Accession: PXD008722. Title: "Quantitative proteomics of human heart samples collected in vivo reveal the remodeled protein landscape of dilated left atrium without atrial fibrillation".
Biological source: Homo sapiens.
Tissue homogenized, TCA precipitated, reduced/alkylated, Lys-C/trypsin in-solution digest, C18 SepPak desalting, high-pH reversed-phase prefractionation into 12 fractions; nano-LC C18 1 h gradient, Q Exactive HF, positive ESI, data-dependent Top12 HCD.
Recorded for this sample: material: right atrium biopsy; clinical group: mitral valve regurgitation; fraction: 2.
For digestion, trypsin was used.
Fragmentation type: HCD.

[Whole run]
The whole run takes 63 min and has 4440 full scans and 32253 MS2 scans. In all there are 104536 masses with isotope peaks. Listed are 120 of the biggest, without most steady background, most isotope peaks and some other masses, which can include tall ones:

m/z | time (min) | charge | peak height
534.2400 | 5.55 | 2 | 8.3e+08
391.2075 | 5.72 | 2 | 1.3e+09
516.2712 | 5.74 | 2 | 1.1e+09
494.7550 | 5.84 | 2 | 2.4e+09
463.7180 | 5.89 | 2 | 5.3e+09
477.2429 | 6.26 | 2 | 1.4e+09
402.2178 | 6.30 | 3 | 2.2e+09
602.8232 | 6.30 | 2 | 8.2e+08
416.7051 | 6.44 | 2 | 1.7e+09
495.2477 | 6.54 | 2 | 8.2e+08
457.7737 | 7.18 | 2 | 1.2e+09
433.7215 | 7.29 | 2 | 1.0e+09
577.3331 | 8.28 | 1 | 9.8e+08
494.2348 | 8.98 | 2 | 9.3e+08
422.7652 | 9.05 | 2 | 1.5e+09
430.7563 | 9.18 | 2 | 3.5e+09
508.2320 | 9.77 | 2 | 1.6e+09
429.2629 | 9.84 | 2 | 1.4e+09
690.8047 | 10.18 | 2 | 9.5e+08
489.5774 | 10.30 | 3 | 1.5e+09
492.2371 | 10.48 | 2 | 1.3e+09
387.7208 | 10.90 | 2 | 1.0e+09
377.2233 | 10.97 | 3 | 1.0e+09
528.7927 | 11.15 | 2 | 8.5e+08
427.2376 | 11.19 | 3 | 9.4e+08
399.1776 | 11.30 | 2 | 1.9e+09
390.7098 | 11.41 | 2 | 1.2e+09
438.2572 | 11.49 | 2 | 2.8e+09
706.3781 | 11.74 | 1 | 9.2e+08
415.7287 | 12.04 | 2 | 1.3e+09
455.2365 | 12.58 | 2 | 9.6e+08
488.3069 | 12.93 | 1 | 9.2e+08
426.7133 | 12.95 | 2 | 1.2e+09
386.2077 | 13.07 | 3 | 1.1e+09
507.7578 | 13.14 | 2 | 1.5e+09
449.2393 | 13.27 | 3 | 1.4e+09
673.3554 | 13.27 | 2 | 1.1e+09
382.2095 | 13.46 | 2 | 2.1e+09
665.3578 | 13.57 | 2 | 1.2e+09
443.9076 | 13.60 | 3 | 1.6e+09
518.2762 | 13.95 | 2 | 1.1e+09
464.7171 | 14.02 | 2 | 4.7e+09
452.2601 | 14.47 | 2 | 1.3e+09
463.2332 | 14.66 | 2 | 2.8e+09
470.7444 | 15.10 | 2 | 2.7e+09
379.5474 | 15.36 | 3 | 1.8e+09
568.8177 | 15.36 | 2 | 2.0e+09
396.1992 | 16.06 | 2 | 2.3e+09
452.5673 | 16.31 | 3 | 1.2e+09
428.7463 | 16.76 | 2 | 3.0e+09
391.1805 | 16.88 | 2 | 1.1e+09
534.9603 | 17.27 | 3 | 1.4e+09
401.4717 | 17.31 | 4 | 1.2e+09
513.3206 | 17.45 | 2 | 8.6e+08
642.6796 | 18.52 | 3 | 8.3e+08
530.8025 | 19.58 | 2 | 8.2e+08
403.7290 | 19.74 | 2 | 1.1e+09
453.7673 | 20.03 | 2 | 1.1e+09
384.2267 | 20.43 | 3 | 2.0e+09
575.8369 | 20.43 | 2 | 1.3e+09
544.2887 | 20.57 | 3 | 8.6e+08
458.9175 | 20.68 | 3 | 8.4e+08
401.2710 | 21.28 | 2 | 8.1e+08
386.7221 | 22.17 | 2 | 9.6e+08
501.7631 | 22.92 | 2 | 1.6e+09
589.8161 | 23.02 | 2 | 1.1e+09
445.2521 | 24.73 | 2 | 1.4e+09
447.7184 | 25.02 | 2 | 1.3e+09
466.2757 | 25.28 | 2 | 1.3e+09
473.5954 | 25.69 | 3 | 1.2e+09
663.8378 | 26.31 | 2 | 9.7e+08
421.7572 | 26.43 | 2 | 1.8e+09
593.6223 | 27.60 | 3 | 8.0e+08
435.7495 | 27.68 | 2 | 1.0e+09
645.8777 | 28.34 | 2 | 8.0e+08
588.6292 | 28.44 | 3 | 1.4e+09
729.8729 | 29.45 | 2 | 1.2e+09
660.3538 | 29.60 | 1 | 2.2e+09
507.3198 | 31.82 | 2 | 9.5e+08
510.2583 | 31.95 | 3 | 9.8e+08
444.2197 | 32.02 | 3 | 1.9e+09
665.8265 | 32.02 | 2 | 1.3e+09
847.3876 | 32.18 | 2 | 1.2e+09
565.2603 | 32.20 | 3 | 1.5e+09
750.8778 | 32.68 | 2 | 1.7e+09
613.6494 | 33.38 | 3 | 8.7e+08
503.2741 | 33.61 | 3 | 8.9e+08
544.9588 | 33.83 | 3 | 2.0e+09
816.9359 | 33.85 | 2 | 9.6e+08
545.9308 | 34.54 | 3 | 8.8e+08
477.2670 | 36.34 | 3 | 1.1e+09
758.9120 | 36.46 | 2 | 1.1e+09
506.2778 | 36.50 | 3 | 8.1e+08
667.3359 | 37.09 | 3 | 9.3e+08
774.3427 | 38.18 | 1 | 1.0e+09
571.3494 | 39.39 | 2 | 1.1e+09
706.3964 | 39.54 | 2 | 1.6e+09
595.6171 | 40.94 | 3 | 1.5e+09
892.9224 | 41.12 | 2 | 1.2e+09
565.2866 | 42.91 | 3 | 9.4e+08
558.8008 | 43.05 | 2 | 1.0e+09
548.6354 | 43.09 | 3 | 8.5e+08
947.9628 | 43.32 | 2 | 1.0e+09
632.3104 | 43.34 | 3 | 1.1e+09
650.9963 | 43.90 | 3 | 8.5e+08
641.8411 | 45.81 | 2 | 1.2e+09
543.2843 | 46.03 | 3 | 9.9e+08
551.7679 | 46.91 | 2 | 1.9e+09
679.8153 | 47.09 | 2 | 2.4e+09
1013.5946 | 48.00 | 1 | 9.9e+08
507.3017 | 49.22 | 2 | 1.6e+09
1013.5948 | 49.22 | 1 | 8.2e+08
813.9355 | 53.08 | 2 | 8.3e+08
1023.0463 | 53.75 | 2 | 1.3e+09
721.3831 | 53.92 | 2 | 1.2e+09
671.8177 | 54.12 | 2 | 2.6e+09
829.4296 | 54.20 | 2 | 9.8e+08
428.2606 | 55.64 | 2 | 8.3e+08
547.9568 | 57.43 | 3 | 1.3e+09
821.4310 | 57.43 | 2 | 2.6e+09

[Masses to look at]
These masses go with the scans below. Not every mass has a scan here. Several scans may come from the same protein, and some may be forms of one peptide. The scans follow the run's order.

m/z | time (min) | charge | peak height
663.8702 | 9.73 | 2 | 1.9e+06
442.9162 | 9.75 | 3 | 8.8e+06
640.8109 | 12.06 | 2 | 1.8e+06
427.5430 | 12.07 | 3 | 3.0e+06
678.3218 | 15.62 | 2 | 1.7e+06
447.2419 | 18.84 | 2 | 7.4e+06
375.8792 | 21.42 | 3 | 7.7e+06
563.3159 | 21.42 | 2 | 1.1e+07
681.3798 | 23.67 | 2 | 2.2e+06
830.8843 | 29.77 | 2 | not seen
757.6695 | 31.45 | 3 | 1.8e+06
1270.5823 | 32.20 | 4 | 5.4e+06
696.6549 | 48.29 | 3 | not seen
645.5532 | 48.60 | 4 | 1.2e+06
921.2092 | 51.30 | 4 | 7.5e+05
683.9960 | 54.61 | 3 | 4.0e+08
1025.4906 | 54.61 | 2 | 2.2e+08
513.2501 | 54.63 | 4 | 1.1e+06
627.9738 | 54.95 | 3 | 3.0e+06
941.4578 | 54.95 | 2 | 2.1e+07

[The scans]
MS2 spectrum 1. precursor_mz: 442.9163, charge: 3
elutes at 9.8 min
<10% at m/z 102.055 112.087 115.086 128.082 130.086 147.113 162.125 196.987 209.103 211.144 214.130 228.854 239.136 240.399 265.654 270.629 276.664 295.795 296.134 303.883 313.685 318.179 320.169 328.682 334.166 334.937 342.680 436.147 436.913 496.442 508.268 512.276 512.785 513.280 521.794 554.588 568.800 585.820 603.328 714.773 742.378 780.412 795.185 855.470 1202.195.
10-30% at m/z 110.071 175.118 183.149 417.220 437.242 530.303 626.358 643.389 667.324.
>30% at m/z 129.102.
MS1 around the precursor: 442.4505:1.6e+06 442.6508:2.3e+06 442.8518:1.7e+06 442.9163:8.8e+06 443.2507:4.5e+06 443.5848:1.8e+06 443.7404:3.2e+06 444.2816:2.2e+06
First choice: NRRQELLNQR
Confidence in the match: 0.99
Runners-up: none
Fragment annotation:
102.055  imm. E
112.087  imm. R-NH3
175.118  y1
214.130  b3 2+
265.654  y4 2+
313.685  y5-NH3 2+
334.166  b5-NH3 2+
342.680  b5 2+
417.220  y3
436.913  prec-H2O 3+
437.242  prec-NH3 3+
512.785  b8 2+
513.280  y4-NH3
530.303  y4
626.358  y5-NH3
643.389  y5
667.324  b5-NH3
780.412  b6-NH3

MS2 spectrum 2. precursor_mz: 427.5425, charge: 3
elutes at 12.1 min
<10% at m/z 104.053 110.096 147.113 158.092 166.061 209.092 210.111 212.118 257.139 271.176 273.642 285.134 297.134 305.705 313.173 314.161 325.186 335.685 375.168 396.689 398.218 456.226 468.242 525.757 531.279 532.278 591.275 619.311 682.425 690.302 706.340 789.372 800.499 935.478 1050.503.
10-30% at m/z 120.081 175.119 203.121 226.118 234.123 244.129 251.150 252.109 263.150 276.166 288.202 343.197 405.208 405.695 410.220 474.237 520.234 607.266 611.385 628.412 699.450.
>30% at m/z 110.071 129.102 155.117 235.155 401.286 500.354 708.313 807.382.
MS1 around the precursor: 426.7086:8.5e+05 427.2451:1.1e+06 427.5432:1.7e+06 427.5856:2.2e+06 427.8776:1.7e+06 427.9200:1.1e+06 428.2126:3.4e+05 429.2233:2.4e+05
First choice: VMDKVTSDETR
Confidence in the match: 0.99
Runners-up: none
Fragment annotation:
104.053  imm. M
158.092  y1-NH3
175.119  y1
203.121  a2
252.109  y4-NH3 2+
276.166  y2
343.197  internal DKV
375.168  internal MDK
405.208  y3
456.226  b4-H2O
468.242  y8 2+
474.237  b4
520.234  y4
525.757  y9 2+
591.275  y10 2+
607.266  y5
690.302  y6-H2O
708.313  y6
789.372  y7-H2O
807.382  y7
935.478  y8
1050.503  y9
Probably co-isolated: HNKTTAQVLIR (3+, m/z 427.59): y2 288.202, y3 401.286, y4 500.354, y5 628.412, y6 699.450, y7 800.499

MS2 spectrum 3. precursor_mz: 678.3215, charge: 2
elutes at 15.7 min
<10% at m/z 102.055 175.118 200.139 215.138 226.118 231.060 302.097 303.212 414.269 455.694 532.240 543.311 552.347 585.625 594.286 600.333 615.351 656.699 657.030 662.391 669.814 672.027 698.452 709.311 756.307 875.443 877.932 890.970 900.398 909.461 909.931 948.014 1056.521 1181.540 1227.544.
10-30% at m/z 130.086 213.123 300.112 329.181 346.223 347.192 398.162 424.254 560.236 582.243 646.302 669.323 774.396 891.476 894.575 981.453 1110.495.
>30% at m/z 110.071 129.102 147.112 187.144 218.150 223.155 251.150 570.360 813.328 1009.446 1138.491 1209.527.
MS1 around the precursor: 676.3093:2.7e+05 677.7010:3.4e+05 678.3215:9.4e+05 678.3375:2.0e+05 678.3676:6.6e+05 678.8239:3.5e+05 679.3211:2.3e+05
First choice: C[+39.9949]RGPQSSGPVEAK
Confidence in the match: 0.75
Runners-up: something else - 0.25
Fragment annotation:
102.055  imm. E
129.102  y1-H2O
130.086  y1-NH3
147.112  y1
200.139  y2-H2O
218.150  y2
226.118  internal PQ
300.112  b2
329.181  y3-H2O
347.192  y3
398.162  b8-H2O 2+
455.694  b9 2+
543.311  y5
582.243  b5
600.333  y6
756.307  b7
774.396  y8
813.328  b8
981.453  a10
1009.446  b10
1056.521  y11
1110.495  a11
1138.491  b11
1181.540  a12
1209.527  b12

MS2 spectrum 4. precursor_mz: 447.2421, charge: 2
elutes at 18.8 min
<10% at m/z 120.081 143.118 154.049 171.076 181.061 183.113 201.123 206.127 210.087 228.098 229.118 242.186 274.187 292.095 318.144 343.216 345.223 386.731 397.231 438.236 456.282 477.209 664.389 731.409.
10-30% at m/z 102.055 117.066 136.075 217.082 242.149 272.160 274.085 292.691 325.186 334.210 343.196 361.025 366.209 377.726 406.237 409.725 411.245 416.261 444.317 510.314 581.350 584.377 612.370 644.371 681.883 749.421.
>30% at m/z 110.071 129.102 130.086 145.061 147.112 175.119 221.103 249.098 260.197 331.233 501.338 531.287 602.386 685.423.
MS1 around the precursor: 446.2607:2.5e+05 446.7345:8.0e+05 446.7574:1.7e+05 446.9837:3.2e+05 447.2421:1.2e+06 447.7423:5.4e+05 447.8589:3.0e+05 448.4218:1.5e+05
First choice: GSM[+15.9949]TGLALK
Confidence in the match: 0.99
Runners-up: none
Fragment annotation:
117.066  a2
129.102  y1-H2O
130.086  y1-NH3
145.061  b2
147.112  y1
228.098  b3-CH4SO
242.149  internal GLA
242.186  y2-H2O
260.197  y2
272.160  internal TGL
274.085  b3-H2O
292.095  b3
292.691  y6-H2O 2+
331.233  y3
343.196  internal TGLA
366.209  y7-H2O 2+
409.725  y8-H2O 2+
438.236  prec-H2O 2+
444.317  y4
501.338  y5
584.377  y6-H2O
602.386  y6
685.423  y7-CH4SO
731.409  y7-H2O
749.421  y7

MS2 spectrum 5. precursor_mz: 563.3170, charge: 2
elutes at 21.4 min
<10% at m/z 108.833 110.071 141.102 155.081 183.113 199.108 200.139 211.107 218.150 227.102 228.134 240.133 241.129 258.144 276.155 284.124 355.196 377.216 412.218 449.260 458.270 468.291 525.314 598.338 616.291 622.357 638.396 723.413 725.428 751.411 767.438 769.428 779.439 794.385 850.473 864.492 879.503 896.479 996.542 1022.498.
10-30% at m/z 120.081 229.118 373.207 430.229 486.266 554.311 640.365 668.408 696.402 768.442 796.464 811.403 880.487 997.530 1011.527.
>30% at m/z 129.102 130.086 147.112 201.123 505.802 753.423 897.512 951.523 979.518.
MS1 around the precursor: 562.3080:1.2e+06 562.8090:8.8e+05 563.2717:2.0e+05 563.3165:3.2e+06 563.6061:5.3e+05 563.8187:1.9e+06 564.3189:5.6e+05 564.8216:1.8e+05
First choice: DLTRPLGPEK
Confidence in the match: 0.99
Runners-up: none
Fragment annotation:
129.102  y1-H2O
130.086  y1-NH3
147.112  y1
155.081  internal GP
199.108  internal PE-CO
201.123  a2
211.107  b2-H2O
227.102  internal PE
229.118  b2
258.144  y2-H2O
276.155  y2
284.124  internal GPE
355.196  y3-H2O
373.207  y3
377.216  b7 2+
412.218  y4-H2O
430.229  y4
449.260  y8 2+
458.270  a4
468.291  internal LTRP
486.266  b4
505.802  y9 2+
554.311  prec-H2O 2+
622.357  y6-H2O
640.365  y6
668.408  a6
696.402  b6
725.428  a7
753.423  b7
779.439  y7-NH3
796.464  y7
850.473  b8
879.503  y8-H2O
880.487  y8-NH3
897.512  y8
951.523  a9
979.518  b9

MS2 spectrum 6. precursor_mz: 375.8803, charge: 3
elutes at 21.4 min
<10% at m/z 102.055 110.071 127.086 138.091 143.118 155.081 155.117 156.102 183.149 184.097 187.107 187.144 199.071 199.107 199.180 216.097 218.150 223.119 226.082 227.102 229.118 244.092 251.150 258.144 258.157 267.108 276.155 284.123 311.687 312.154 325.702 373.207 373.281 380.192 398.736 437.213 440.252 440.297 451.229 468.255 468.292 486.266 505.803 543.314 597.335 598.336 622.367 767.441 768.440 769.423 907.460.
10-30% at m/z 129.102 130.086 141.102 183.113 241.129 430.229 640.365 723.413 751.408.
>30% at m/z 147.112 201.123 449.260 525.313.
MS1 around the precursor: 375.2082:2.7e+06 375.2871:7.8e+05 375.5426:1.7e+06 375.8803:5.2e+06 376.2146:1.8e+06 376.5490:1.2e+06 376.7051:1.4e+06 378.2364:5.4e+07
The same neutral mass as scan 5, at another charge and at about the same time. Shared peaks include scan 5's b4, y1, y2, y3, y4, y6, y8 2+ and y9 2+.
First choice: DLTRPLGPEK
Confidence in the match: 0.99
Runners-up: none
Fragment annotation:
102.055  imm. E
127.086  internal GP-CO
129.102  y1-H2O
130.086  y1-NH3
147.112  y1
155.081  internal GP
187.107  y3 2+
199.107  internal PE-CO
201.123  a2
227.102  internal PE
229.118  b2
258.144  y2-H2O
258.157  internal TR
276.155  y2
284.123  internal GPE
312.154  b3-H2O
373.207  y3
398.736  y7 2+
430.229  y4
440.252  y8-H2O 2+
449.260  y8 2+
468.255  b4-H2O
468.292  internal LTRP
486.266  b4
505.803  y9 2+
543.314  y5
640.365  y6

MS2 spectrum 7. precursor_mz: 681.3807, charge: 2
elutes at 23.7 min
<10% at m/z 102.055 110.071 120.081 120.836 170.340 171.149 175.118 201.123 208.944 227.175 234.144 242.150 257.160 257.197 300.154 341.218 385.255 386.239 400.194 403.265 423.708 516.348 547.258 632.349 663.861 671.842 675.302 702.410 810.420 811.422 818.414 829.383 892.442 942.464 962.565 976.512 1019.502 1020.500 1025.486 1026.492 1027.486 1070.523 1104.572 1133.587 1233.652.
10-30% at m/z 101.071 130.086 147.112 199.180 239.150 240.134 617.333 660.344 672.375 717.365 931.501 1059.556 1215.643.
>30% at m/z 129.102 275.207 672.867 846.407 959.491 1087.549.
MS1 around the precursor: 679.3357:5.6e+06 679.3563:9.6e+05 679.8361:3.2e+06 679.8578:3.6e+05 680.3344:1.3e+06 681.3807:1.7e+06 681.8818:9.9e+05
First choice: RNEFLGELQKK
Confidence in the match: 0.99
Runners-up: none
Fragment annotation:
101.071  imm. Q
102.055  imm. E
120.081  imm. F
129.102  y1-H2O
130.086  y1-NH3
147.112  y1
242.150  internal LQ
257.160  internal QK
257.197  y2-H2O
275.207  y2
300.154  internal LGE
385.255  y3-H2O
386.239  y3-NH3
400.194  b3
403.265  y3
423.708  b7 2+
516.348  y4
547.258  b4
632.349  a5
660.344  b5
672.375  prec-H2O 2+
672.867  prec-NH3 2+
702.410  y6
717.365  b6
818.414  a7
829.383  b7-NH3
846.407  b7
931.501  a8
942.464  b8-NH3
959.491  b8
962.565  y8
1059.556  a9
1070.523  b9-NH3
1087.549  b9
1215.643  b10

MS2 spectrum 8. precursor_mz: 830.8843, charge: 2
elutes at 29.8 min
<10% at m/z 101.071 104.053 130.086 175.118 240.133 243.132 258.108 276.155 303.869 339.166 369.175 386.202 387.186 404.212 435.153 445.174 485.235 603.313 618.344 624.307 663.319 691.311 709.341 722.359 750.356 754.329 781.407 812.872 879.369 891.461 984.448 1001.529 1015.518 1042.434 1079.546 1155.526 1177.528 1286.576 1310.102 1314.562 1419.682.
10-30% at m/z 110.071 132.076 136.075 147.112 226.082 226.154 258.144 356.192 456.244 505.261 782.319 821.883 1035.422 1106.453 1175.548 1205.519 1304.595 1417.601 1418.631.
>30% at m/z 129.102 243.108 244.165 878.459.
First choice: STMDFSTHQAVPDPK
Confidence in the match: 0.99
Runners-up: none
Fragment annotation:
101.071  imm. Q
104.053  imm. M
110.071  imm. H
129.102  y1-H2O
130.086  y1-NH3
147.112  y1
226.154  y2-H2O
244.165  y2
435.153  b4
445.174  b8-H2O 2+
456.244  y4
821.883  prec-H2O 2+
891.461  y8
1035.422  b9
1079.546  y10
1106.453  b10
1177.528  a11
1205.519  b11
1417.601  b13

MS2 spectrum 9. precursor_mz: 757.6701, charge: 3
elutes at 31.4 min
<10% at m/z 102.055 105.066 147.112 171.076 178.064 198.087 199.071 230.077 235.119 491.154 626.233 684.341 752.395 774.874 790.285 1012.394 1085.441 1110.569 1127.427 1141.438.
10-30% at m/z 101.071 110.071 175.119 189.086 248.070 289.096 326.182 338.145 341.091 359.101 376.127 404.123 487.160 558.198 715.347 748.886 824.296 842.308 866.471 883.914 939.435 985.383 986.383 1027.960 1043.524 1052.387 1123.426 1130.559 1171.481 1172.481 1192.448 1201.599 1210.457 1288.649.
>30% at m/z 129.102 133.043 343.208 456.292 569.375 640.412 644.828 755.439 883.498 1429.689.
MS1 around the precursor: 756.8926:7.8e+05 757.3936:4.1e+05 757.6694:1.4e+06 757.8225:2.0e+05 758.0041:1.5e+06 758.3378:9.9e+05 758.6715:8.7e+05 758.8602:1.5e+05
First choice: ESC[+57.0215]QAEHPMASC[+57.0215]QDALLPAR
Confidence in the match: 0.99
Runners-up: none
Fragment annotation:
101.071  imm. Q
102.055  a1
110.071  imm. H
133.043  imm. C(cam)
175.119  y1
189.086  a2
199.071  b2-H2O
235.119  internal HP
248.070  internal SC[+57.0215]
289.096  internal C[+57.0215]Q
326.182  y3-NH3
338.145  internal AEH
343.208  y3
359.101  b3-H2O
376.127  internal SC[+57.0215]Q
404.123  internal C[+57.0215]QD
456.292  y4
487.160  b4-H2O
491.154  internal SC[+57.0215]QD
558.198  b5-H2O
569.375  y5
640.412  y6
715.347  y13 2+
755.439  y7
774.874  y14-H2O 2+
824.296  b7-H2O
842.308  b7
866.471  y8-NH3
883.498  y8
883.914  y16 2+
939.435  y17-NH3 2+
1027.960  y18 2+
1043.524  y9
1052.387  b9-H2O
1123.426  b10-H2O
1130.559  y10
1141.438  b10
1201.599  y11
1210.457  b11-H2O
1429.689  y13

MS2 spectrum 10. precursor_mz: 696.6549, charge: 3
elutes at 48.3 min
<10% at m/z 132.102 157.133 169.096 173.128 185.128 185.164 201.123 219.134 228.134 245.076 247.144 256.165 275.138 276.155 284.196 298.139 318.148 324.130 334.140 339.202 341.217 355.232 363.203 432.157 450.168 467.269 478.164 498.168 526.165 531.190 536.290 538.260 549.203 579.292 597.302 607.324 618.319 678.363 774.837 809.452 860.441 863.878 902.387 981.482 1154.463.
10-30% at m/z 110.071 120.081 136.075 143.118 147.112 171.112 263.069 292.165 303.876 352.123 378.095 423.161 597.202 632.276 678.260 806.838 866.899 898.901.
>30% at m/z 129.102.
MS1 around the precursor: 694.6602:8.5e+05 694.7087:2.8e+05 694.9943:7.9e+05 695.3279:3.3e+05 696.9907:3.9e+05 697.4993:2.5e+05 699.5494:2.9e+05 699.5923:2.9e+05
First choice: YKAISEELDHALNDM[+15.9949]TSI and a sodium ion in place of a proton (+21.982 Da), position not fixed by the fragments
Confidence in the match: 0.40
Runners-up: something else - 0.60
Fragment annotation:
110.071  imm. H
132.102  y1
136.075  imm. Y
201.123  y2-H2O
219.134  y2
275.138  b2-NH3
292.165  b2
363.203  b3
774.837  y14-CH4SO 2+
806.838  y14 2+
866.899  y16-CH4SO 2+
898.901  y16 2+
902.387  y8
1154.463  y10

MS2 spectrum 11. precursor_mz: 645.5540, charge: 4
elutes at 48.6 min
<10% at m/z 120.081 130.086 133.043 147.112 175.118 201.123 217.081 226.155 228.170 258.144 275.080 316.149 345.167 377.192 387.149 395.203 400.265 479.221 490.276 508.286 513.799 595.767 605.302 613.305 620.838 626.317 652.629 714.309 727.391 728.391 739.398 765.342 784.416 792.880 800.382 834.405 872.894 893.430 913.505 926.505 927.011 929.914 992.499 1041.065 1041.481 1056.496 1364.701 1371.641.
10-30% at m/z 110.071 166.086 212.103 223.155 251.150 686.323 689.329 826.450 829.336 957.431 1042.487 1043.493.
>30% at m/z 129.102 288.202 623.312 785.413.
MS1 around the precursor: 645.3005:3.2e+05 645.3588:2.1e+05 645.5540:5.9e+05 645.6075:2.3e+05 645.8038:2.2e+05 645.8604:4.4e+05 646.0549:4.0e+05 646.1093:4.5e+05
First choice: HIGSIDPNC[+57.0215]NVSEVVKDAYDM[+15.9949]AK with an M+1 precursor
Confidence in the match: 0.99
Runners-up: none
Fragment annotation:
110.071  imm. H
129.102  y1-H2O
130.086  y1-NH3
133.043  imm. C(cam)
147.112  y1
201.123  y2-NH3
223.155  a2
251.150  b2
258.144  internal IGS
316.149  internal SID
377.192  b4-H2O
395.203  b4
479.221  y8 2+
490.276  b5-H2O
508.286  b5
595.767  b11-NH3 2+
605.302  b6-H2O
623.312  b6
652.629  y17 3+
686.323  y12 2+
714.309  y6
765.342  y7-CH4SO
792.880  y14 2+
829.336  y7
834.405  b8
872.894  y15 2+
893.430  y8-CH4SO
929.914  y16 2+
957.431  y8
992.499  y9-CH4SO
1041.481  b19-NH3 2+
1056.496  y9
1371.641  y12

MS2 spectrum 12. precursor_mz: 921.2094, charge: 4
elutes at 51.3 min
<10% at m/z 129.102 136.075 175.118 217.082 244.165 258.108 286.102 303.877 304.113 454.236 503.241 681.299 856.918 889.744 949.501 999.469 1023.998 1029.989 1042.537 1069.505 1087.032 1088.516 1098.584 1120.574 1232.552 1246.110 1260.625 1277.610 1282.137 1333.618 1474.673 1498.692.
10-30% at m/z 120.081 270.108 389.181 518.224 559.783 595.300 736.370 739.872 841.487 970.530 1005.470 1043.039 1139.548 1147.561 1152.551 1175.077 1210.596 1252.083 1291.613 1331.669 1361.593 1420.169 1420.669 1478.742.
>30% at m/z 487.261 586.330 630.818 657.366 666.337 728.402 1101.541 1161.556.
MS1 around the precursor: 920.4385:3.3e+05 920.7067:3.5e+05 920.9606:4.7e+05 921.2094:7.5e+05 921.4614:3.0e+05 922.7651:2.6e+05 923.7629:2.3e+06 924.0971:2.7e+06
First choice: REPAPNAPGDIAAAFPAERDSSTPYQEIAAVPSAGR with an M+2 precursor
Confidence in the match: 0.99
Runners-up: none
Fragment annotation:
120.081  imm. F
136.075  imm. Y
175.118  y1
258.108  internal QE
270.108  internal PGD
389.181  internal PYQ
454.236  b4
487.261  y5
503.241  b10 2+
518.224  internal PYQE
559.783  b11 2+
586.330  y6
595.300  b12 2+
630.818  b13 2+
657.366  y7
666.337  b14 2+
728.402  y8
736.370  b7
739.872  b15 2+
841.487  y9
970.530  y10
1005.470  b10
1023.998  b20 2+
1098.584  y11
1101.541  y21 2+
1152.551  b23-H2O 2+
1161.556  b23 2+
1175.077  y22 2+
1210.596  y23 2+
1246.110  y24 2+
1260.625  b13
1291.613  b25 2+
1331.669  b14
1420.169  b27 2+
1420.669  b27 2+ isotope
1478.742  b15

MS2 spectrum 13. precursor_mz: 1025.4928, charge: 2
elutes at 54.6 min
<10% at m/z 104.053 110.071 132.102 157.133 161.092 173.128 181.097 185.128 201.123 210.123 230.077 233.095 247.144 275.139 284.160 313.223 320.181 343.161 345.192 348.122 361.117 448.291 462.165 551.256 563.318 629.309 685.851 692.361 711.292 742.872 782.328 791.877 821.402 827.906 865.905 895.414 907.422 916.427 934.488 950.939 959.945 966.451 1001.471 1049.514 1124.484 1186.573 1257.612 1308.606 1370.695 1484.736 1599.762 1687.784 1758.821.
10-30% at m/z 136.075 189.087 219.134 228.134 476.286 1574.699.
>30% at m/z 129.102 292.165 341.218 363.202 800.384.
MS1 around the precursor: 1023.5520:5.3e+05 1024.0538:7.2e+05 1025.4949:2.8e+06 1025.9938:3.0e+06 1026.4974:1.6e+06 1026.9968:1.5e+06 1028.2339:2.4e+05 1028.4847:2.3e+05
First choice: YKAISEELDHALNDMTSI
Confidence in the match: 0.99
Runners-up: none
Fragment annotation:
104.053  imm. M
110.071  imm. H
132.102  y1
136.075  imm. Y
157.133  internal AI-CO
161.092  internal TS-CO
185.128  internal AI
189.087  internal TS
201.123  y2-H2O
219.134  y2
228.134  internal LN
230.077  internal ND
233.095  internal MT
275.139  b2-NH3
292.165  b2
313.223  internal KAI
320.181  y3
343.161  internal LND
345.192  b3-H2O
348.122  internal DMT
361.117  internal NDM
363.202  b3
448.291  a4
462.165  internal NDMT
476.286  b4
563.318  b5
629.309  b11 2+
685.851  b12 2+
692.361  b6
742.872  b13 2+
791.877  b14-NH3 2+
800.384  b14 2+
821.402  b7
865.905  b15 2+
907.422  b16-H2O 2+
916.427  b16 2+
934.488  b8
950.939  b17-H2O 2+
959.945  b17 2+
1001.471  y9
1049.514  b9
1186.573  b10
1257.612  b11
1370.695  b12
1484.736  b13
1574.699  y14
1599.762  b14
1687.784  y15
1758.821  y16

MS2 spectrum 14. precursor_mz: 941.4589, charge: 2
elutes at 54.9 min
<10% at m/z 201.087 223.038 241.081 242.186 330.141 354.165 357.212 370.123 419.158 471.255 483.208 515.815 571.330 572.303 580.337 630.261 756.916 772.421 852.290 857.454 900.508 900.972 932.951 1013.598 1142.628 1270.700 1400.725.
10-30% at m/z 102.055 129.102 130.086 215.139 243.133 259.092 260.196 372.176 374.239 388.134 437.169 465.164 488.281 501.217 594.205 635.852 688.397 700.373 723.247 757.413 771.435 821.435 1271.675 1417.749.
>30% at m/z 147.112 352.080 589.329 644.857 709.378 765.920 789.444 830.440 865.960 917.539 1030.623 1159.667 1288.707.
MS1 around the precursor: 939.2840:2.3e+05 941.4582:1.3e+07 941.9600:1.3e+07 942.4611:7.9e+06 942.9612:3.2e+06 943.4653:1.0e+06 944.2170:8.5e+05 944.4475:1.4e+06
First choice: C[+47.9847]AELEEELKTVTNNLK
Confidence in the match: 0.90
Runners-up: none
Fragment annotation:
102.055  imm. E
129.102  y1-H2O
130.086  y1-NH3
147.112  y1
201.087  internal AE
215.139  internal EL-CO
223.038  b2
241.081  internal EE-H2O
242.186  y2-H2O
243.133  internal EL
259.092  internal EE
260.196  y2
330.141  internal TNN
352.080  b3
354.165  internal ELE-H2O
357.212  y3-NH3
370.123  internal EEE-H2O
372.176  internal ELE
374.239  y3
388.134  internal EEE
437.169  a4
465.164  b4
471.255  y4-NH3
488.281  y4
501.217  internal ELEE
515.815  y9 2+
572.303  y5-NH3
580.337  y10 2+
589.329  y5
594.205  b5
635.852  y11-H2O 2+
644.857  y11 2+
688.397  y6
700.373  y12-H2O 2+
709.378  y12 2+
723.247  b6
756.916  y13-H2O 2+
757.413  y13-NH3 2+
765.920  y13 2+
771.435  y7-H2O
772.421  y7-NH3
789.444  y7
821.435  y14-H2O 2+
830.440  y14 2+
852.290  b7
857.454  y15-NH3 2+
865.960  y15 2+
900.508  y8-NH3
917.539  y8
932.951  prec-NH3 2+
1013.598  y9-NH3
1030.623  y9
1142.628  y10-NH3
1159.667  y10
1270.700  y11-H2O
1271.675  y11-NH3
1288.707  y11
1400.725  y12-NH3
1417.749  y12

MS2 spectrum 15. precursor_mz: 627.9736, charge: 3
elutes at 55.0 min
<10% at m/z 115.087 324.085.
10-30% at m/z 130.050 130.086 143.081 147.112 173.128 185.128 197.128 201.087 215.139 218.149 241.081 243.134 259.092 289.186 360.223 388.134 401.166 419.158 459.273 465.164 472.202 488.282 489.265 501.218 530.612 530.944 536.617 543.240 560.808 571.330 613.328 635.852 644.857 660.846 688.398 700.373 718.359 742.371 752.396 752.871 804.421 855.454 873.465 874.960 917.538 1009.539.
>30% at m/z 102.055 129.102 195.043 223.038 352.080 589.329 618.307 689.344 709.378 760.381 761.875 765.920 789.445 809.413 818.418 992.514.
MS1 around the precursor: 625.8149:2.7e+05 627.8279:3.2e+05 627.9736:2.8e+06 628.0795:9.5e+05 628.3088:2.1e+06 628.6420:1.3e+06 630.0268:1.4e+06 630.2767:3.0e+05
The same neutral mass as scan 14, at another charge and at about the same time. Recurring here: that scan's y4, y5, y6, y7, y8, y11 2+, y12 2+ and y13 2+.
First choice: C[+47.9847]AELEEELKTVTNNLK
Confidence in the match: 0.85
Runners-up: something else - 0.15
Fragment annotation:
102.055  imm. E
129.102  y1-H2O
130.086  y1-NH3
147.112  y1
195.043  a2
223.038  b2
324.085  a3
352.080  b3
388.134  internal EEE
459.273  y8 2+
465.164  b4
488.282  y4
501.218  internal ELEE
589.329  y5
635.852  y11-H2O 2+
644.857  y11 2+
688.398  y6
700.373  y12-H2O 2+
709.378  y12 2+
765.920  y13 2+
789.445  y7
917.538  y8

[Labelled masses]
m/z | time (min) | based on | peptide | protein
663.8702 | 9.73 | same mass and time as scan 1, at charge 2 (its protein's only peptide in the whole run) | NRRQELLNQR | ITSN1 (rests on one peptide)
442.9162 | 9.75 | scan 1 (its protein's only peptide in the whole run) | NRRQELLNQR | ITSN1 (rests on one peptide)
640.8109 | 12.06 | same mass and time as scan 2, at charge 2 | VMDKVTSDETR | TACC2
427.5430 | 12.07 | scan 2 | VMDKVTSDETR | TACC2
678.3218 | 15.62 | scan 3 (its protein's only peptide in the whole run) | C[+39.9949]RGPQSSGPVEAK (uncertain) | ALPK3, if the peptide is right (rests on one peptide)
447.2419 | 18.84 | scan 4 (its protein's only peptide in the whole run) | GSM[+15.9949]TGLALK | MATN2 (rests on one peptide)
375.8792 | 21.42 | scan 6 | DLTRPLGPEK | TACC2
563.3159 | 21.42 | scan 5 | DLTRPLGPEK | TACC2
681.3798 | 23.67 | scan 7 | RNEFLGELQKK | SEPTIN11 (or a close relative)
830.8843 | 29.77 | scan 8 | STMDFSTHQAVPDPK | TACC2
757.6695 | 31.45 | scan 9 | ESC[+57.0215]QAEHPMASC[+57.0215]QDALLPAR | TACC2
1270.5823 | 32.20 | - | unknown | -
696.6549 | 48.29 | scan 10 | YKAISEELDHALNDM[+15.9949]TSI plus a sodium ion in place of a proton (+21.982 Da), site not determined (only a guess) | TPM1 (or a close relative), if the peptide is right
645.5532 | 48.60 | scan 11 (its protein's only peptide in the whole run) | HIGSIDPNC[+57.0215]NVSEVVKDAYDM[+15.9949]AK with an M+1 precursor | PDK2 (rests on one peptide)
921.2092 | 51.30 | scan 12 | REPAPNAPGDIAAAFPAERDSSTPYQEIAAVPSAGR with an M+2 precursor | TACC2
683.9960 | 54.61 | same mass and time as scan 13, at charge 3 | YKAISEELDHALNDMTSI | TPM1 (or a close relative)
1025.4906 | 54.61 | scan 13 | YKAISEELDHALNDMTSI | TPM1 (or a close relative)
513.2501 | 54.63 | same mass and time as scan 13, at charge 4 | YKAISEELDHALNDMTSI | TPM1 (or a close relative)
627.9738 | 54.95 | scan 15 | C[+47.9847]AELEEELKTVTNNLK | TPM1
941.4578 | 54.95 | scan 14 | C[+47.9847]AELEEELKTVTNNLK | TPM1

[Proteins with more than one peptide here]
- Scans 2, 5, 6, 8, 9 and 12: 5 peptides of Transforming acidic coiled-coil-containing protein 2 (TACC2, O95359). These scans cover residues 140-175, 1179-1198, 1206-1220, 1441-1450 and 1841-1851 of its 2948 residues.
- Scans 13, 14 and 15: 2 peptides of Tropomyosin alpha-1 chain (TPM1, P09493). These scans cover residues 190-205 and 267-284 of its 284 residues. 1 of the peptides could also come from a close relative. Scan 10 may belong here too.